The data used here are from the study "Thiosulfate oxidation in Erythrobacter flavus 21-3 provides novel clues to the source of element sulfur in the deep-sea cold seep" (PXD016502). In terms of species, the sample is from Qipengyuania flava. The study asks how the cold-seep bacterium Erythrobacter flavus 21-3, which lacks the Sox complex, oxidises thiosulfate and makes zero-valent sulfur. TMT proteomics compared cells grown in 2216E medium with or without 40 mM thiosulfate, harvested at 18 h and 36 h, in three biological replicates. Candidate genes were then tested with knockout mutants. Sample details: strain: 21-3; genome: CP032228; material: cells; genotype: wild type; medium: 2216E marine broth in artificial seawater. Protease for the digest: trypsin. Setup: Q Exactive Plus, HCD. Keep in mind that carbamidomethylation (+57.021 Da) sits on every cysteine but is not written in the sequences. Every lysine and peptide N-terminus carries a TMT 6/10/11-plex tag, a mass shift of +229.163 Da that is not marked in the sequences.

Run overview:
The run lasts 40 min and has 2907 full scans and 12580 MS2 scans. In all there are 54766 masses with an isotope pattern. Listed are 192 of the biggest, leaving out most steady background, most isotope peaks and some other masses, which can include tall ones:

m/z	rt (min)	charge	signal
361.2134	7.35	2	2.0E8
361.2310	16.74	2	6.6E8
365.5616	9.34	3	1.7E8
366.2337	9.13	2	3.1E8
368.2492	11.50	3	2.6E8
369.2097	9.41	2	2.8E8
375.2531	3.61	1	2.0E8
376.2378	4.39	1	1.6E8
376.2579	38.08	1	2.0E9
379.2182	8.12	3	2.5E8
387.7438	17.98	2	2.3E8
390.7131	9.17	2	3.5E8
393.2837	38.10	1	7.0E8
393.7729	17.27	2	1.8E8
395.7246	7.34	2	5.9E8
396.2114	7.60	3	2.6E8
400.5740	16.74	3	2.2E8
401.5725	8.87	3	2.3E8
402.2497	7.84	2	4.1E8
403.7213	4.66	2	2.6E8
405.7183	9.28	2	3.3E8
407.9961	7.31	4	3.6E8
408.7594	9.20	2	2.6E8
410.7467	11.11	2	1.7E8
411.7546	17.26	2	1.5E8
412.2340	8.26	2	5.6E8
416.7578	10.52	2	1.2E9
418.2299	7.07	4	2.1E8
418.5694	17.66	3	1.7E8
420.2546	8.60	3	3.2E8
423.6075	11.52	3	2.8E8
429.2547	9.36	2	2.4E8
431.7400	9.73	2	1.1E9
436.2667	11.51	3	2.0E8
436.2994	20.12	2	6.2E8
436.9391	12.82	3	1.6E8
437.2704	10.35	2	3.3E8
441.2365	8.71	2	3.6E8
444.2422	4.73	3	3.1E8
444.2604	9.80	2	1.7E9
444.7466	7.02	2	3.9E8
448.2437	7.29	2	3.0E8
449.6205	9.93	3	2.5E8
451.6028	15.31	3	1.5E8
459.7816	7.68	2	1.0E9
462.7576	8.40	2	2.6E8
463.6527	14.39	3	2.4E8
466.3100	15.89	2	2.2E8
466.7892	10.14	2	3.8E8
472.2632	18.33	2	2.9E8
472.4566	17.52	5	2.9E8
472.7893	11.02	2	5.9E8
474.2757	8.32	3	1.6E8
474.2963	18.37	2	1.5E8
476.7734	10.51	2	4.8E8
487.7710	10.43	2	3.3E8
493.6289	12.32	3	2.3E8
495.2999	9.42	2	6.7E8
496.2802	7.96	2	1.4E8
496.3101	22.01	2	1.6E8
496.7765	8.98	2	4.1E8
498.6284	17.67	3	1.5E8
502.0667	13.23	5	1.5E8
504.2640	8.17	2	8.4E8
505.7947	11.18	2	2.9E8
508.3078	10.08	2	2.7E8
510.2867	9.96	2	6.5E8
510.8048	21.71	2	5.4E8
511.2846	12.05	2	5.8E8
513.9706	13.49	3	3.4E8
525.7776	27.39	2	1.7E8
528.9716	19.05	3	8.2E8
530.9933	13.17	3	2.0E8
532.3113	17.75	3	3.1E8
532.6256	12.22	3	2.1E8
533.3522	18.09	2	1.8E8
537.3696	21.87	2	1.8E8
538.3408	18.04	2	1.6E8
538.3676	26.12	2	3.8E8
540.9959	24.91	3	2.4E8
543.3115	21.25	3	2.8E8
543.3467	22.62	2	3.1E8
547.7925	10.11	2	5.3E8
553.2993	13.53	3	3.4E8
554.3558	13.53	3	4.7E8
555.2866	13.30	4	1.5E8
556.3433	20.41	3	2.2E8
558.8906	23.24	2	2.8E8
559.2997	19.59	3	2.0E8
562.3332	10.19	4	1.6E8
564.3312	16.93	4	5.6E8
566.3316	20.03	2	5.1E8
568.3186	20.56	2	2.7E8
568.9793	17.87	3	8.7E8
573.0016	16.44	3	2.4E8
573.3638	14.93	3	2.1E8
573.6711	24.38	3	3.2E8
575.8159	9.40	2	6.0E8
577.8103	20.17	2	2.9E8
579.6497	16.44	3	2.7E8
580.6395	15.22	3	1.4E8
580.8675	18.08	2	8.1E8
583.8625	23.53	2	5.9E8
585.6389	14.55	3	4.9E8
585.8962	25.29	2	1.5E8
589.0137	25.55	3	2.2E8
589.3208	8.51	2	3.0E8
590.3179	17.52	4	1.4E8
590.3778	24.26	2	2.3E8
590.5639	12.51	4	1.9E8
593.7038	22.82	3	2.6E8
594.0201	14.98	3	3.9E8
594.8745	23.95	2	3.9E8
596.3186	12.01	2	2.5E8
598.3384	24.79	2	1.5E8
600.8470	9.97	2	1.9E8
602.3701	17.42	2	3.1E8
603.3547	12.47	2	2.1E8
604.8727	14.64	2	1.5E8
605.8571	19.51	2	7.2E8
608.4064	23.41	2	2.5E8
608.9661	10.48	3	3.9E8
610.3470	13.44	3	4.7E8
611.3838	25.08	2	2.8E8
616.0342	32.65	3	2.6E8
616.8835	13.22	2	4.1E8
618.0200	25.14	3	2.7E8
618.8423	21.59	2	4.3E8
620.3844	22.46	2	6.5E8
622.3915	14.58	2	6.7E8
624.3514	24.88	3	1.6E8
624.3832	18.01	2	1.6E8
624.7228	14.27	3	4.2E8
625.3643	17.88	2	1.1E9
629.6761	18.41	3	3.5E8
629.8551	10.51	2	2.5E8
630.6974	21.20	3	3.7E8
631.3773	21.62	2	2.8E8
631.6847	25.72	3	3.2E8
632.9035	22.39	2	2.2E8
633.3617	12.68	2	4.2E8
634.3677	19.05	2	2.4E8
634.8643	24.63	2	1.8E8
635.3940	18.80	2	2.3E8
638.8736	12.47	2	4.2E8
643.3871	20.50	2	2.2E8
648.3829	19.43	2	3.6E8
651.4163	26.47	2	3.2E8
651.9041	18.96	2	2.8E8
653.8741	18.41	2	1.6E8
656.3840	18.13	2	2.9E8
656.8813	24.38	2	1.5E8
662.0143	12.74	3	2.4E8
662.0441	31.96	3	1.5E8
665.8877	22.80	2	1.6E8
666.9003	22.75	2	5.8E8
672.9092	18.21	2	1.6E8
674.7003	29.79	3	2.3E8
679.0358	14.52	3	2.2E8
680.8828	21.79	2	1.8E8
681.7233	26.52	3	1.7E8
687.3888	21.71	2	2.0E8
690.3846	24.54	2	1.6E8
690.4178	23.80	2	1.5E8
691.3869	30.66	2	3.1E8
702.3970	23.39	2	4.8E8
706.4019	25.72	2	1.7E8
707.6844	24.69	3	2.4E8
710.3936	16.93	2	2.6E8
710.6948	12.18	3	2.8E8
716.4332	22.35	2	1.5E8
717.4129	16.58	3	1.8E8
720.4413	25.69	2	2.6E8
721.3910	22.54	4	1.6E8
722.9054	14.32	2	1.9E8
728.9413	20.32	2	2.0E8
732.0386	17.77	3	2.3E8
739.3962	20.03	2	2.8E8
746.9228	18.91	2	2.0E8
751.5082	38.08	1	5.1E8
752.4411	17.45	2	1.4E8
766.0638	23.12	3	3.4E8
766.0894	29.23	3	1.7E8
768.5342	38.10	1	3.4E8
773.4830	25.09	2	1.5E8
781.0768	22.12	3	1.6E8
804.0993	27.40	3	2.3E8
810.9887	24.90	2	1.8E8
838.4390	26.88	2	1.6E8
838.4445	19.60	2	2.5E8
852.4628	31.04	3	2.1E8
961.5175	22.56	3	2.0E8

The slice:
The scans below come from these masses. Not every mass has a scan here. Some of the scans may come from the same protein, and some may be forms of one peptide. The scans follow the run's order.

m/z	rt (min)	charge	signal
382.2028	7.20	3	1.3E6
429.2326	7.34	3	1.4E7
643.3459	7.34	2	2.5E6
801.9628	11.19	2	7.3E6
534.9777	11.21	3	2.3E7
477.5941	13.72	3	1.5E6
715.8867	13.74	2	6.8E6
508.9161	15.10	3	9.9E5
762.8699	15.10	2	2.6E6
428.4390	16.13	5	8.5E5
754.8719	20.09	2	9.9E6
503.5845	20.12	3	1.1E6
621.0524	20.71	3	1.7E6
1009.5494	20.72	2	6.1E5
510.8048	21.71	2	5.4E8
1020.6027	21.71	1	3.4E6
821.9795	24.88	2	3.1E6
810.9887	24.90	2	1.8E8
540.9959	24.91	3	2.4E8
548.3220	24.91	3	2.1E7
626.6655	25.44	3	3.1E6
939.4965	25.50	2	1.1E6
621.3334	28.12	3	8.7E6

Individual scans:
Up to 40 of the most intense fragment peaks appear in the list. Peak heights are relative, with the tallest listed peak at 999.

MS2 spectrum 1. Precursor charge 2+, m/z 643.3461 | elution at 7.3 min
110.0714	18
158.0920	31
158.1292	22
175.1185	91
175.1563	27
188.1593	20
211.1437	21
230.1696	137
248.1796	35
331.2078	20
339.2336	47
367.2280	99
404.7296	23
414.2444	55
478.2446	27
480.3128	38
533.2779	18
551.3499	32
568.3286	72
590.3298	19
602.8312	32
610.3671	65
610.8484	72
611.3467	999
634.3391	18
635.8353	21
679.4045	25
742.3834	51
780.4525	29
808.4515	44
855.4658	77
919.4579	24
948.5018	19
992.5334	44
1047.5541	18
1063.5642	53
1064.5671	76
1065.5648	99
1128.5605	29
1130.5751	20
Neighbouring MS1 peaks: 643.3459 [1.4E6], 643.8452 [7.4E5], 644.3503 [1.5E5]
Putative IDs:
  HLAQEM[Oxidation]GVR (prob. 0.99)
From: Tyrosine--tRNA ligase (tyrS, A0A3T1CIP8, Qipengyuania flava)
Marked peaks:
611.3467: precursor-CH4SO^2
230.1696: tag ion
367.2280: b1
175.1185: y1
855.4658: y8-CH4SO
414.2444: y4-CH4SO
742.3834: y7-CH4SO
339.2336: a1
808.4515: b5
480.3128: b2
551.3499: b3
158.0920: y1-NH3
780.4525: a5
478.2446: y4
679.4045: b4
919.4579: y8
404.7296: b5^2
331.2078: y3
110.0714: Imm-H
634.3391: precursor-H2O^2

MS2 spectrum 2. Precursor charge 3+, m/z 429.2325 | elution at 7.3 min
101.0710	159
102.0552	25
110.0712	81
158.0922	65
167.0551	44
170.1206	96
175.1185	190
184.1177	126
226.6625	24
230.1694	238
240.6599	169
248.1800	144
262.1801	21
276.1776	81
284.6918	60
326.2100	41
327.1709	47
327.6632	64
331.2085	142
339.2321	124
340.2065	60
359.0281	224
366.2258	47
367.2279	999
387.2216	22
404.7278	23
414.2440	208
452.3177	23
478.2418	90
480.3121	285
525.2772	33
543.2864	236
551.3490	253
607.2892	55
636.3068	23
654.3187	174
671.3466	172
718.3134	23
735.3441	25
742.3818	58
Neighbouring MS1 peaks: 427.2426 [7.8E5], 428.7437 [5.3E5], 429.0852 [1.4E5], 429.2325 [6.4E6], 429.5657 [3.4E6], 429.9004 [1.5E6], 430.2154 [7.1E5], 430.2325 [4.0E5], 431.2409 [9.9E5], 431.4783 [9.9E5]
Same neutral mass as scan 1, at another charge and at about the same time. Recurring here: scan 1's b1, b2, b3, b5^2, y1, y3 and y4.
Putative IDs:
  HLAQEM[Oxidation]GVR (prob. 0.99)
From: Tyrosine--tRNA ligase (tyrS, A0A3T1CIP8, Qipengyuania flava)
Marked peaks:
367.2279: b1
480.3121: b2
551.3490: b3
230.1694: tag ion
543.2864: y5-CH4SO
414.2440: y4-CH4SO
175.1185: y1
671.3466: y6-CH4SO
240.6599: b2^2
101.0710: Imm-Q
331.2085: y3
184.1177: b1^2
339.2321: a1
478.2418: y4
110.0712: Imm-H
276.1776: b3^2
158.0922: y1-NH3
340.2065: b4^2
742.3818: y7-CH4SO
607.2892: y5
102.0552: Imm-E
735.3441: y6
404.7278: b5^2
718.3134: y6-NH3
452.3177: a2

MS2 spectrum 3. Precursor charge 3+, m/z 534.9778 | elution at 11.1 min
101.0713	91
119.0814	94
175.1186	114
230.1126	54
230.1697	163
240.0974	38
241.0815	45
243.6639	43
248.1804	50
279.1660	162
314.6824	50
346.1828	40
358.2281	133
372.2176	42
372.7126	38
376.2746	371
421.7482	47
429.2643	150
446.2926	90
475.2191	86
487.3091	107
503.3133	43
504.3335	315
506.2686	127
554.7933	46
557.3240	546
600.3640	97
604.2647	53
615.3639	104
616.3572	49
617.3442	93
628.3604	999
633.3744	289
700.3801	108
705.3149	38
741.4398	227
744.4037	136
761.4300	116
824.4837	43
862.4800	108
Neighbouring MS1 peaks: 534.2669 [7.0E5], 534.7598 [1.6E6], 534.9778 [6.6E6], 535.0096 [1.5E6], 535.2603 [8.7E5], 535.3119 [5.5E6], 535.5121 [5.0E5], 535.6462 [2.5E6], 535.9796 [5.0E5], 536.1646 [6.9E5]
Putative IDs:
  QAQAITQEQK (prob. 0.99)
From: Peptide chain release factor 2 (prfB, A0A3T1CJ72, Qipengyuania flava)
Marked peaks:
628.3604: b4
557.3240: b3
376.2746: y1
504.3335: y2
633.3744: y3
741.4398: b5
230.1697: tag ion
429.2643: b2
744.4037: y4-NH3
358.2281: b1
761.4300: y4
862.4800: y5
487.3091: y2-NH3
615.3639: y3-H2O
600.3640: a4
101.0713: Imm-Q
230.1126: TQ internal
824.4837: b6-H2O
372.2176: y4-H2O^2

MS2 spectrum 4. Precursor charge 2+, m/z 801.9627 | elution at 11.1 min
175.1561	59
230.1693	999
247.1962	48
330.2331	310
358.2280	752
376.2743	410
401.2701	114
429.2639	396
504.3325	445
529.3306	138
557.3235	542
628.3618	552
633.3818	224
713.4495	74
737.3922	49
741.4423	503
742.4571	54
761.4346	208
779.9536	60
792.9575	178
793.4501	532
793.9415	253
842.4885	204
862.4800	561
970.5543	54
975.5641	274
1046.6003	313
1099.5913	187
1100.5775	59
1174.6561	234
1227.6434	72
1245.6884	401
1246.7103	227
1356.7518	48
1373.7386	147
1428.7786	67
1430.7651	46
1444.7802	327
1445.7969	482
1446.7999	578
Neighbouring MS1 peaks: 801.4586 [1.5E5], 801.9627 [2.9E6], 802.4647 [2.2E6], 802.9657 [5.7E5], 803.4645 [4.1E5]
Same neutral mass as scan 3, at another charge and at about the same time. Recurring here: scan 3's b3, b4, b5, y1, y2, y3, y4 and y5.
Putative IDs:
  QAQAITQEQK (prob. 0.99)
From: Peptide chain release factor 2 (prfB, A0A3T1CJ72, Qipengyuania flava)
Marked peaks:
230.1693: tag ion
358.2280: b1
862.4800: y5
628.3618: b4
557.3235: b3
793.4501: precursor-NH3^2
741.4423: b5
504.3325: y2
376.2743: y1
1245.6884: y9
429.2639: b2
1046.6003: y7
330.2331: a1
975.5641: y6
1174.6561: y8
633.3818: y3
761.4346: y4
842.4885: b6
1099.5913: b8
792.9575: precursor-H2O^2
529.3306: a3
401.2701: a2
713.4495: a5
1227.6434: b9
970.5543: b7

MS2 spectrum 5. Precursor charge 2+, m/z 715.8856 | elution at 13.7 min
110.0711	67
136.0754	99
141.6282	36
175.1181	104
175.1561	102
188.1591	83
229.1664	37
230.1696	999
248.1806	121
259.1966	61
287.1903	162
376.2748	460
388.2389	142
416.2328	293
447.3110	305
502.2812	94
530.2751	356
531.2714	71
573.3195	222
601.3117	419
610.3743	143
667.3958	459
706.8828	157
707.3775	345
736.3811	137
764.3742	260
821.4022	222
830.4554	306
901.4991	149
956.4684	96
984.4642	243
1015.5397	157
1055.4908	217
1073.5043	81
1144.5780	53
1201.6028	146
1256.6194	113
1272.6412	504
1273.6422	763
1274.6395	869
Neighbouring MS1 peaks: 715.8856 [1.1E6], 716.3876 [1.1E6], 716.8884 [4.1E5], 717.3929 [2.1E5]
Putative IDs:
  GENAYGYAK (prob. 0.99)
From: Peptide chain release factor 2 (prfB, A0A3T1CJ72, Qipengyuania flava)
Marked peaks:
230.1696: tag ion
376.2748: y1
667.3958: y4
601.3117: b4
530.2751: b3
707.3775: precursor-NH3^2
830.4554: y5
447.3110: y2
416.2328: b2
764.3742: b5
984.4642: b7
573.3195: a4
821.4022: b6
1055.4908: b8
287.1903: b1
706.8828: precursor-H2O^2
1015.5397: y7
901.4991: y6
610.3743: y3
388.2389: a2
736.3811: a5
136.0754: Imm-Y
956.4684: a7
502.2812: a3
259.1966: a1
1144.5780: y8

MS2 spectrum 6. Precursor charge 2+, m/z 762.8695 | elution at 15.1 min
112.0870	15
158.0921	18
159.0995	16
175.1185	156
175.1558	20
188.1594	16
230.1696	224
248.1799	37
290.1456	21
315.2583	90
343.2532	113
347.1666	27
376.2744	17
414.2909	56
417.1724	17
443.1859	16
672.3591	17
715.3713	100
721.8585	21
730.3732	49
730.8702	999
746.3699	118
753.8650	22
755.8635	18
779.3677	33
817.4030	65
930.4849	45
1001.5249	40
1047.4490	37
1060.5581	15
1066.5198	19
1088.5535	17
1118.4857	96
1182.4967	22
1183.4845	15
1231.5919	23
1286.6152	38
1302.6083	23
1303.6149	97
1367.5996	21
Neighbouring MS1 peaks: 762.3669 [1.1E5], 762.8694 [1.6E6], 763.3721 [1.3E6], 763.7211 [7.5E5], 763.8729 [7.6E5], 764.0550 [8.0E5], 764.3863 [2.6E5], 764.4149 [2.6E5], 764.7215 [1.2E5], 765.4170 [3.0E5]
Putative IDs:
  IAGCDALASM[Oxidation]DR (prob. 0.99)
From: Glutathione S-transferase family protein (D0Y83_02790, A0A5P6N8H8, Qipengyuania flava)
Marked peaks:
730.8702: precursor-CH4SO^2
230.1696: tag ion
175.1185: y1
746.3699: b5
343.2532: b1
715.3713: y7-CH4SO
1118.4857: y11-CH4SO
315.2583: a1
817.4030: b6
414.2909: b2
930.4849: b7
1001.5249: b8
1286.6152: b11-CH4SO
1047.4490: y10-CH4SO
779.3677: y7
1182.4967: y11
753.8650: precursor-H2O^2
290.1456: y2
158.0921: y1-NH3
1088.5535: b9
112.0870: Imm-R-NH3
1060.5581: a9

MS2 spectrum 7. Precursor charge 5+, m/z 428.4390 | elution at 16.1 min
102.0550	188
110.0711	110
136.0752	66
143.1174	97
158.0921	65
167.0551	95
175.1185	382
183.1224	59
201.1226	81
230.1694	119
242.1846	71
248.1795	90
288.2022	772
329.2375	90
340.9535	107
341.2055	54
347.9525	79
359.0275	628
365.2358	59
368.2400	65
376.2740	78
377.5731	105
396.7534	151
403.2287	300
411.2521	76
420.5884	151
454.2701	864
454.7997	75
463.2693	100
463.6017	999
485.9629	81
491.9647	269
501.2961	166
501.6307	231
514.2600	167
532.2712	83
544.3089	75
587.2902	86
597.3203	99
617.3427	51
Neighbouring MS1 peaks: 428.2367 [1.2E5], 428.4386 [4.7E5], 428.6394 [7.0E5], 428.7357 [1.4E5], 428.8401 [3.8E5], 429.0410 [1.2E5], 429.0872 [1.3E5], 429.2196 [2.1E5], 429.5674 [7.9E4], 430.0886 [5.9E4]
Putative IDs: unidentified

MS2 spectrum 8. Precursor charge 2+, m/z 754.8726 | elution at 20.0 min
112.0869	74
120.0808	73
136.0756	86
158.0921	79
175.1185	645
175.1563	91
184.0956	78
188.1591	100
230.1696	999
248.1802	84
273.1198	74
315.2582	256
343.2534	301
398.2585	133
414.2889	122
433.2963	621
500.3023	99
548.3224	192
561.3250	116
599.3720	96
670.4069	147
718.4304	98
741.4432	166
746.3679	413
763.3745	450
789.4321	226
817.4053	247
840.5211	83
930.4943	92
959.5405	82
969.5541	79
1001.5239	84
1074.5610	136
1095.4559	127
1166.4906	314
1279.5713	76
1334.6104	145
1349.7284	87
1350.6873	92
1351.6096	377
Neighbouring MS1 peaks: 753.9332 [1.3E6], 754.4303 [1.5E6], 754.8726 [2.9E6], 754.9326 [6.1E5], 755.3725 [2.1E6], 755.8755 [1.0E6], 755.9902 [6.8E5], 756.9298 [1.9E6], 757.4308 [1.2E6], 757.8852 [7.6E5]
Against scan 6, the neutral mass is about 15.99 Da lighter. The peaks in common include that scan's b1, b2, b5, b6, b7, b8 and y1. Moved by the same mass: scan 6's y7 to 763.3745, y11 to 1166.4906.
Putative IDs:
  IAGCDALASMDR (prob. 0.99)
From: Glutathione S-transferase family protein (D0Y83_02790, A0A5P6N8H8, Qipengyuania flava)
Marked peaks:
230.1696: tag ion
175.1185: y1
763.3745: y7
746.3679: b5
1166.4906: y11
343.2534: b1
315.2582: a1
817.4053: b6
1095.4559: y10
414.2889: b2
930.4943: b7
1001.5239: b8
158.0921: y1-NH3
112.0869: Imm-R-NH3
273.1198: y2-NH3

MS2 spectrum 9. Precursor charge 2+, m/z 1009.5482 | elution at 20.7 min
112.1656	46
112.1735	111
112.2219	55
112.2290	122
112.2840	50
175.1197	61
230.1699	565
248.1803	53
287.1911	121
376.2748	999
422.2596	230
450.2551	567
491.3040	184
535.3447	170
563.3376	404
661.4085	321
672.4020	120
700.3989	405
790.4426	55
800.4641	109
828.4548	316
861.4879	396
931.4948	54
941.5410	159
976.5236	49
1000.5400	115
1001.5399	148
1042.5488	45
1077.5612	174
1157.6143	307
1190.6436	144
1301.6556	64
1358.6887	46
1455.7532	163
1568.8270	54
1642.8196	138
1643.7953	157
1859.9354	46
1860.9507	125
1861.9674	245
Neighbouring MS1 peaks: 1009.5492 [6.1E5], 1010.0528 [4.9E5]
Putative IDs:
  GYIHQLTDAEGLDK (prob. 0.99)
From: Tyrosine--tRNA ligase (tyrS, A0A3T1CIP8, Qipengyuania flava)
Marked peaks:
376.2748: y1
450.2551: b2
230.1699: tag ion
700.3989: b4
563.3376: b3
861.4879: y6
661.4085: y4
828.4548: b5
1157.6143: b8
422.2596: a2
491.3040: y2
1077.5612: y8
535.3447: a3
1455.7532: y11
941.5410: b6
1190.6436: y9
1642.8196: b13
287.1911: b1
672.4020: a4
1000.5400: precursor-H2O^2
800.4641: a5
790.4426: y5
1568.8270: y12
976.5236: y7

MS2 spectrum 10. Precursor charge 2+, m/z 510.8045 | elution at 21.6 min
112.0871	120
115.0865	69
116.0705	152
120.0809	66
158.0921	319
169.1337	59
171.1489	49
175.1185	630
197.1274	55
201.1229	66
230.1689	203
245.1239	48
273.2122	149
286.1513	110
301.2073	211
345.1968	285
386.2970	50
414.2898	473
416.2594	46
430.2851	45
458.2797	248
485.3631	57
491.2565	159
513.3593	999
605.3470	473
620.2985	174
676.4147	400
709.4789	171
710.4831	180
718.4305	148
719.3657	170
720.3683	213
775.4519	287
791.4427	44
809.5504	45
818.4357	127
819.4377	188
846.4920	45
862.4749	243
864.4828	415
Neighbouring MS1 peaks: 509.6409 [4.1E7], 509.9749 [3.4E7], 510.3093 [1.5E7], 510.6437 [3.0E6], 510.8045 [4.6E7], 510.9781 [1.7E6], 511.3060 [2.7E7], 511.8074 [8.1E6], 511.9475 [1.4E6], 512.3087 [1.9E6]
Putative IDs:
  DLFLGAR (prob. 0.99)
From: Porin (EKJ_20530, A0A3T1CJM9, Qipengyuania flava)
Marked peaks:
175.1185: y1
605.3470: b3
676.4147: y6
158.0921: y1-NH3
775.4519: b5
345.1968: b1
458.2797: b2
230.1689: tag ion
718.4305: b4
112.0871: Imm-R-NH3
286.1513: y3-NH3
120.0809: Imm-F
416.2594: y4
430.2851: a2
846.4920: b6

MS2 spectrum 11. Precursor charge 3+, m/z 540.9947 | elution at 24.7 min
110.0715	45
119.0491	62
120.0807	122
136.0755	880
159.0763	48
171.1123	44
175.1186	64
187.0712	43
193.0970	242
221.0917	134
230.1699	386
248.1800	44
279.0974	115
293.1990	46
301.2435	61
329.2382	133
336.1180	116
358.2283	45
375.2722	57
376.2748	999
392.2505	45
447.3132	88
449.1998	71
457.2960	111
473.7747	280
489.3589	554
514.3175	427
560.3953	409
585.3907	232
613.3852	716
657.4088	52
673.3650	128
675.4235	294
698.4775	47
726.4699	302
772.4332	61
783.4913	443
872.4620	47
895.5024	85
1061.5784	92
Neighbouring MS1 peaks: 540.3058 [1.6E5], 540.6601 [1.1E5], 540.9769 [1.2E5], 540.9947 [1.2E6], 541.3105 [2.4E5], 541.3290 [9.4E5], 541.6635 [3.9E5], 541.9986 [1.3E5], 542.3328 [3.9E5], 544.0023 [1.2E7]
Putative IDs:
  VQGVLGYDALK (prob. 0.99)
From: Porin (EKJ_20530, A0A3T1CJM9, Qipengyuania flava)
Marked peaks:
376.2748: y1
136.0755: Imm-Y
613.3852: b4
489.3589: y2
783.4913: b6
514.3175: b3
560.3953: y3
230.1699: tag ion
726.4699: b5
675.4235: y4
193.0970: GY-CO internal
585.3907: a4
221.0917: GY internal
329.2382: b1
336.1180: GYD internal
279.0974: YD internal
457.2960: b2
1061.5784: b8
895.5024: y6
449.1998: LGYD internal
301.2435: a1
657.4088: y4-H2O
159.0763: DA-CO internal
698.4775: a5
171.1123: LG internal
187.0712: DA internal

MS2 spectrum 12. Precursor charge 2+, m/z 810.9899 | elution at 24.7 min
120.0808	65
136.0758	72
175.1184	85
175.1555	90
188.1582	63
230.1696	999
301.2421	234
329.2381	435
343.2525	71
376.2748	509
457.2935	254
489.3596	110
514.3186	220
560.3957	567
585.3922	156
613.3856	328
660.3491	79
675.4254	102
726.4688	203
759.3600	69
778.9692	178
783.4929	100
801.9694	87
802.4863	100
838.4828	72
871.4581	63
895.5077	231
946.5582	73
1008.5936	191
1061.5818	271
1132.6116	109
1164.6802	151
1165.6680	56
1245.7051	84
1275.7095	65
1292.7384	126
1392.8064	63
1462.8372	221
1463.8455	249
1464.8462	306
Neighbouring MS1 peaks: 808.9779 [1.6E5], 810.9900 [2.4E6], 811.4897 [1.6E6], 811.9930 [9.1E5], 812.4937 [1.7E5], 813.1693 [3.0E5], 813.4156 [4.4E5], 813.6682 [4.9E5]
Same neutral mass as scan 11, in a different charge state and at about the same time. Shared peaks include that scan's b5, b6, b8, y1, y2, y3, y4 and y6.
Putative IDs:
  VQGVLGYDALK (prob. 0.99)
From: Porin (EKJ_20530, A0A3T1CJM9, Qipengyuania flava)
Marked peaks:
230.1696: tag ion
560.3957: y3
376.2748: y1
329.2381: b1
613.3856: b4
1061.5818: b8
457.2935: b2
301.2421: a1
895.5077: y6
514.3186: b3
726.4688: b5
1008.5936: y7
585.3922: a4
1164.6802: y9
1292.7384: y10
489.3596: y2
1132.6116: b9
675.4254: y4
783.4929: b6
1245.7051: b10
946.5582: b7
136.0758: Imm-Y
838.4828: y5
1275.7095: y10-NH3

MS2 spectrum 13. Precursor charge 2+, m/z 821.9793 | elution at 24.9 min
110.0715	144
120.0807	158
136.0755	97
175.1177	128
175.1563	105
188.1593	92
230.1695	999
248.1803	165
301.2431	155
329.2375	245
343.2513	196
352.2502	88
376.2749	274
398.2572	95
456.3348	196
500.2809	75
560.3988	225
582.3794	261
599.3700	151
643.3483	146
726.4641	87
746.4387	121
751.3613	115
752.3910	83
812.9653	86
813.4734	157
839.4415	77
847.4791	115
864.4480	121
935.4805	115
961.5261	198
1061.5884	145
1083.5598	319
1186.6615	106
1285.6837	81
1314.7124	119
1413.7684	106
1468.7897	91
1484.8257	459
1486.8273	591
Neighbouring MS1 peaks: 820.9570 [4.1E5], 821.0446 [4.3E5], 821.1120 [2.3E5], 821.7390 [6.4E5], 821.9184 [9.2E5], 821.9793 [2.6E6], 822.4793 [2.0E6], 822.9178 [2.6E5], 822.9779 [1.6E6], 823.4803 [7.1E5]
Compared with scan 12, this peptide measures about 21.98 Da heavier. Recurring here: scan 12's b1, b5, y1 and y3. Moved by the same mass: scan 12's b8 to 1083.5598, y9 to 1186.6615, y10 to 1314.7124.
Putative IDs:
  VQGVLGYDALK + a sodium ion in place of a proton (+21.982 Da) (site open) (prob. 0.90)
From: Porin (EKJ_20530, A0A3T1CJM9, Qipengyuania flava)
Marked peaks:
230.1695: tag ion
1083.5598: b8
376.2749: y1
329.2375: b1
560.3988: y3
813.4734: precursor-H2O^2 isotope
301.2431: a1
1314.7124: y10
1186.6615: y9
136.0755: Imm-Y
726.4641: b5
812.9653: precursor-H2O^2

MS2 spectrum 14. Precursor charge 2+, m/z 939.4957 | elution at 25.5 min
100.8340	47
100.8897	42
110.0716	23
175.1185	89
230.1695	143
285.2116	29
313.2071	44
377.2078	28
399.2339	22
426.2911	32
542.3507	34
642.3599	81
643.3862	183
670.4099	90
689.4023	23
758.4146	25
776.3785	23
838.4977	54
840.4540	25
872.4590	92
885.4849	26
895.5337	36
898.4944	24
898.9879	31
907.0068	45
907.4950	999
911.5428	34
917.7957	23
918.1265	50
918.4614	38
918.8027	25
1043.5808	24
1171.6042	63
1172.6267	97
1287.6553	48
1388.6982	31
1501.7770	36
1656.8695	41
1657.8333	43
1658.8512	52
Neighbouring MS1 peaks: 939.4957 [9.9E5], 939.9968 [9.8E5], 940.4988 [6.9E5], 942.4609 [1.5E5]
Putative IDs:
  M[Oxidation]LTDETIADNIAGIR (prob. 0.99)
From: Tyrosine--tRNA ligase (tyrS, A0A3T1CIP8, Qipengyuania flava)
Marked peaks:
907.4950: precursor-CH4SO^2
643.3862: y6
230.1695: tag ion
1172.6267: y11
872.4590: b6-CH4SO
175.1185: y1
642.3599: b4-CH4SO
1171.6042: b9-CH4SO
1287.6553: y12
1501.7770: y14
426.2911: b2-CH4SO
1388.6982: y13
377.2078: b1
758.4146: y7
1043.5808: y10
399.2339: y4-NH3

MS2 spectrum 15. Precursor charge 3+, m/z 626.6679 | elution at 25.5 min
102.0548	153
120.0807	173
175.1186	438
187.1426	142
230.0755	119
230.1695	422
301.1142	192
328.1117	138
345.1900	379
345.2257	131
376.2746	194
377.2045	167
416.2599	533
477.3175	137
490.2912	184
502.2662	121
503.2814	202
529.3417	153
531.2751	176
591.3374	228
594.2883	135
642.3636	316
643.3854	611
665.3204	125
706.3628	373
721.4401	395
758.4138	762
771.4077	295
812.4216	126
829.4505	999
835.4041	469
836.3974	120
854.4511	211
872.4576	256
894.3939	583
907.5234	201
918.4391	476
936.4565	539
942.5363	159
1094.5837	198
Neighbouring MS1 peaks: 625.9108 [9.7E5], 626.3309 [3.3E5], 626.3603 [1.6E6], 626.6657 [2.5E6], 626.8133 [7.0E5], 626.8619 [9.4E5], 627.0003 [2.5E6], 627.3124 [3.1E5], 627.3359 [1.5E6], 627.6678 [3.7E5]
The same neutral mass as scan 14, at another charge and at about the same time. The peaks in common include that scan's b1, y1, y6 and y7.
Putative IDs:
  M[Oxidation]LTDETIADNIAGIR (prob. 0.99)
From: Tyrosine--tRNA ligase (tyrS, A0A3T1CIP8, Qipengyuania flava)
Marked peaks:
829.4505: y8
758.4138: y7
643.3854: y6
936.4565: b6
416.2599: y4
918.4391: b6-H2O
835.4041: b5
175.1186: y1
230.1695: tag ion
706.3628: b4
642.3636: b4-CH4SO
771.4077: b5-CH4SO
872.4576: b6-CH4SO
591.3374: b3
301.1142: ADN internal
490.2912: b2
377.2045: b1
942.5363: y9
102.0548: Imm-E
529.3417: y5
345.2257: y3
812.4216: y8-NH3
230.0755: DN internal

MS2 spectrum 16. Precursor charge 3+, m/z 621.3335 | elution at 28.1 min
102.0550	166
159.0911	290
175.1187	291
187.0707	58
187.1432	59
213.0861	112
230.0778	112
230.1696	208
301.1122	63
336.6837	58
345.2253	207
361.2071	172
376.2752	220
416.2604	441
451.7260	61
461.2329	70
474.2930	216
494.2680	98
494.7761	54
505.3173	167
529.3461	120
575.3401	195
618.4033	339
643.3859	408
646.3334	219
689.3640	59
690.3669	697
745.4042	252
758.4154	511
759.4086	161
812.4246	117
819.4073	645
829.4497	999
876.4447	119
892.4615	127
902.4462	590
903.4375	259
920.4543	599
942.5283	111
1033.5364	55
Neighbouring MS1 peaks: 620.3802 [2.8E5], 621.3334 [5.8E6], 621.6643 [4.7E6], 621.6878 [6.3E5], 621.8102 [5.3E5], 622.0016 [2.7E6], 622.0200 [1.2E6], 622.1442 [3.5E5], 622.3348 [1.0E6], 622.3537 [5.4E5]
Against scan 14, the neutral mass is about 16.00 Da lighter. The peaks in common include scan 14's y1, y6 and y7. Moved by the same mass: that scan's b1 to 361.2071.
Putative IDs:
  MLTDETIADNIAGIR (prob. 0.99)
From: Tyrosine--tRNA ligase (tyrS, A0A3T1CIP8, Qipengyuania flava)
Marked peaks:
829.4497: y8
690.3669: b4
819.4073: b5
920.4543: b6
902.4462: b6-H2O
758.4154: y7
416.2604: y4
643.3859: y6
175.1187: y1
474.2930: b2
230.1696: tag ion
345.2253: y3
575.3401: b3
361.2071: b1
102.0550: Imm-E
892.4615: a6
529.3461: y5
812.4246: y8-NH3
230.0778: DN internal
942.5283: y9
301.1122: ADN internal
187.0707: AD internal
1033.5364: b7

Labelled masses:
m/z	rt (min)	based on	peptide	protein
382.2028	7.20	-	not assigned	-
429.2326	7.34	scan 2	HLAQEM[Oxidation]GVR	tyrS
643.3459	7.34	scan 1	HLAQEM[Oxidation]GVR	tyrS
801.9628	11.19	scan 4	QAQAITQEQK	prfB
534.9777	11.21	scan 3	QAQAITQEQK	prfB
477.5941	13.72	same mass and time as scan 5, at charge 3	GENAYGYAK	prfB
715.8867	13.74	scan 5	GENAYGYAK	prfB
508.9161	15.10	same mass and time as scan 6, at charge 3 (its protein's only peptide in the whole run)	IAGCDALASM[Oxidation]DR	Glutathione S-transferase family protein (A0A5P6N8H8) (rests on one peptide)
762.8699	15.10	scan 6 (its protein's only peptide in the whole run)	IAGCDALASM[Oxidation]DR	Glutathione S-transferase family protein (A0A5P6N8H8) (rests on one peptide)
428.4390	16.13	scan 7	not assigned	-
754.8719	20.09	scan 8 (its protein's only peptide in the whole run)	IAGCDALASMDR	Glutathione S-transferase family protein (A0A5P6N8H8) (rests on one peptide)
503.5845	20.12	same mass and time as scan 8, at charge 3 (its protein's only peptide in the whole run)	IAGCDALASMDR	Glutathione S-transferase family protein (A0A5P6N8H8) (rests on one peptide)
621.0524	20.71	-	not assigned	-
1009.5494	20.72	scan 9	GYIHQLTDAEGLDK	tyrS
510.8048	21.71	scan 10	DLFLGAR	Porin (A0A3T1CJM9)
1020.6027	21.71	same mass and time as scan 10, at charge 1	DLFLGAR	Porin (A0A3T1CJM9)
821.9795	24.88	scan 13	VQGVLGYDALK with a sodium ion in place of a proton (+21.982 Da) (unlocalised)	Porin (A0A3T1CJM9)
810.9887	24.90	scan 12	VQGVLGYDALK	Porin (A0A3T1CJM9)
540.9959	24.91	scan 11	VQGVLGYDALK	Porin (A0A3T1CJM9)
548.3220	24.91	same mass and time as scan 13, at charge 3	VQGVLGYDALK, carrying a sodium ion in place of a proton (+21.982 Da) at an undetermined site	Porin (A0A3T1CJM9)
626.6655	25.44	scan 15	M[Oxidation]LTDETIADNIAGIR	tyrS
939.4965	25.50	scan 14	M[Oxidation]LTDETIADNIAGIR	tyrS
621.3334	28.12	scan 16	MLTDETIADNIAGIR	tyrS

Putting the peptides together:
- Scans 1, 2, 9, 14, 15 and 16: 3 peptides of Tyrosine--tRNA ligase (tyrS, A0A3T1CIP8, Qipengyuania flava). These scans cover residues 16-29, 93-107 and 186-194 of its 409 residues.
- Scans 3, 4 and 5: 2 peptides of Peptide chain release factor 2 (prfB, A0A3T1CJ72, Qipengyuania flava). These scans cover residues 50-59 and 183-191 of its 375 residues.
- Scans 10, 11, 12 and 13: 2 peptides of Porin (EKJ_20530, A0A3T1CJM9, Qipengyuania flava). These scans cover residues 34-44 and 114-120 of its 221 residues.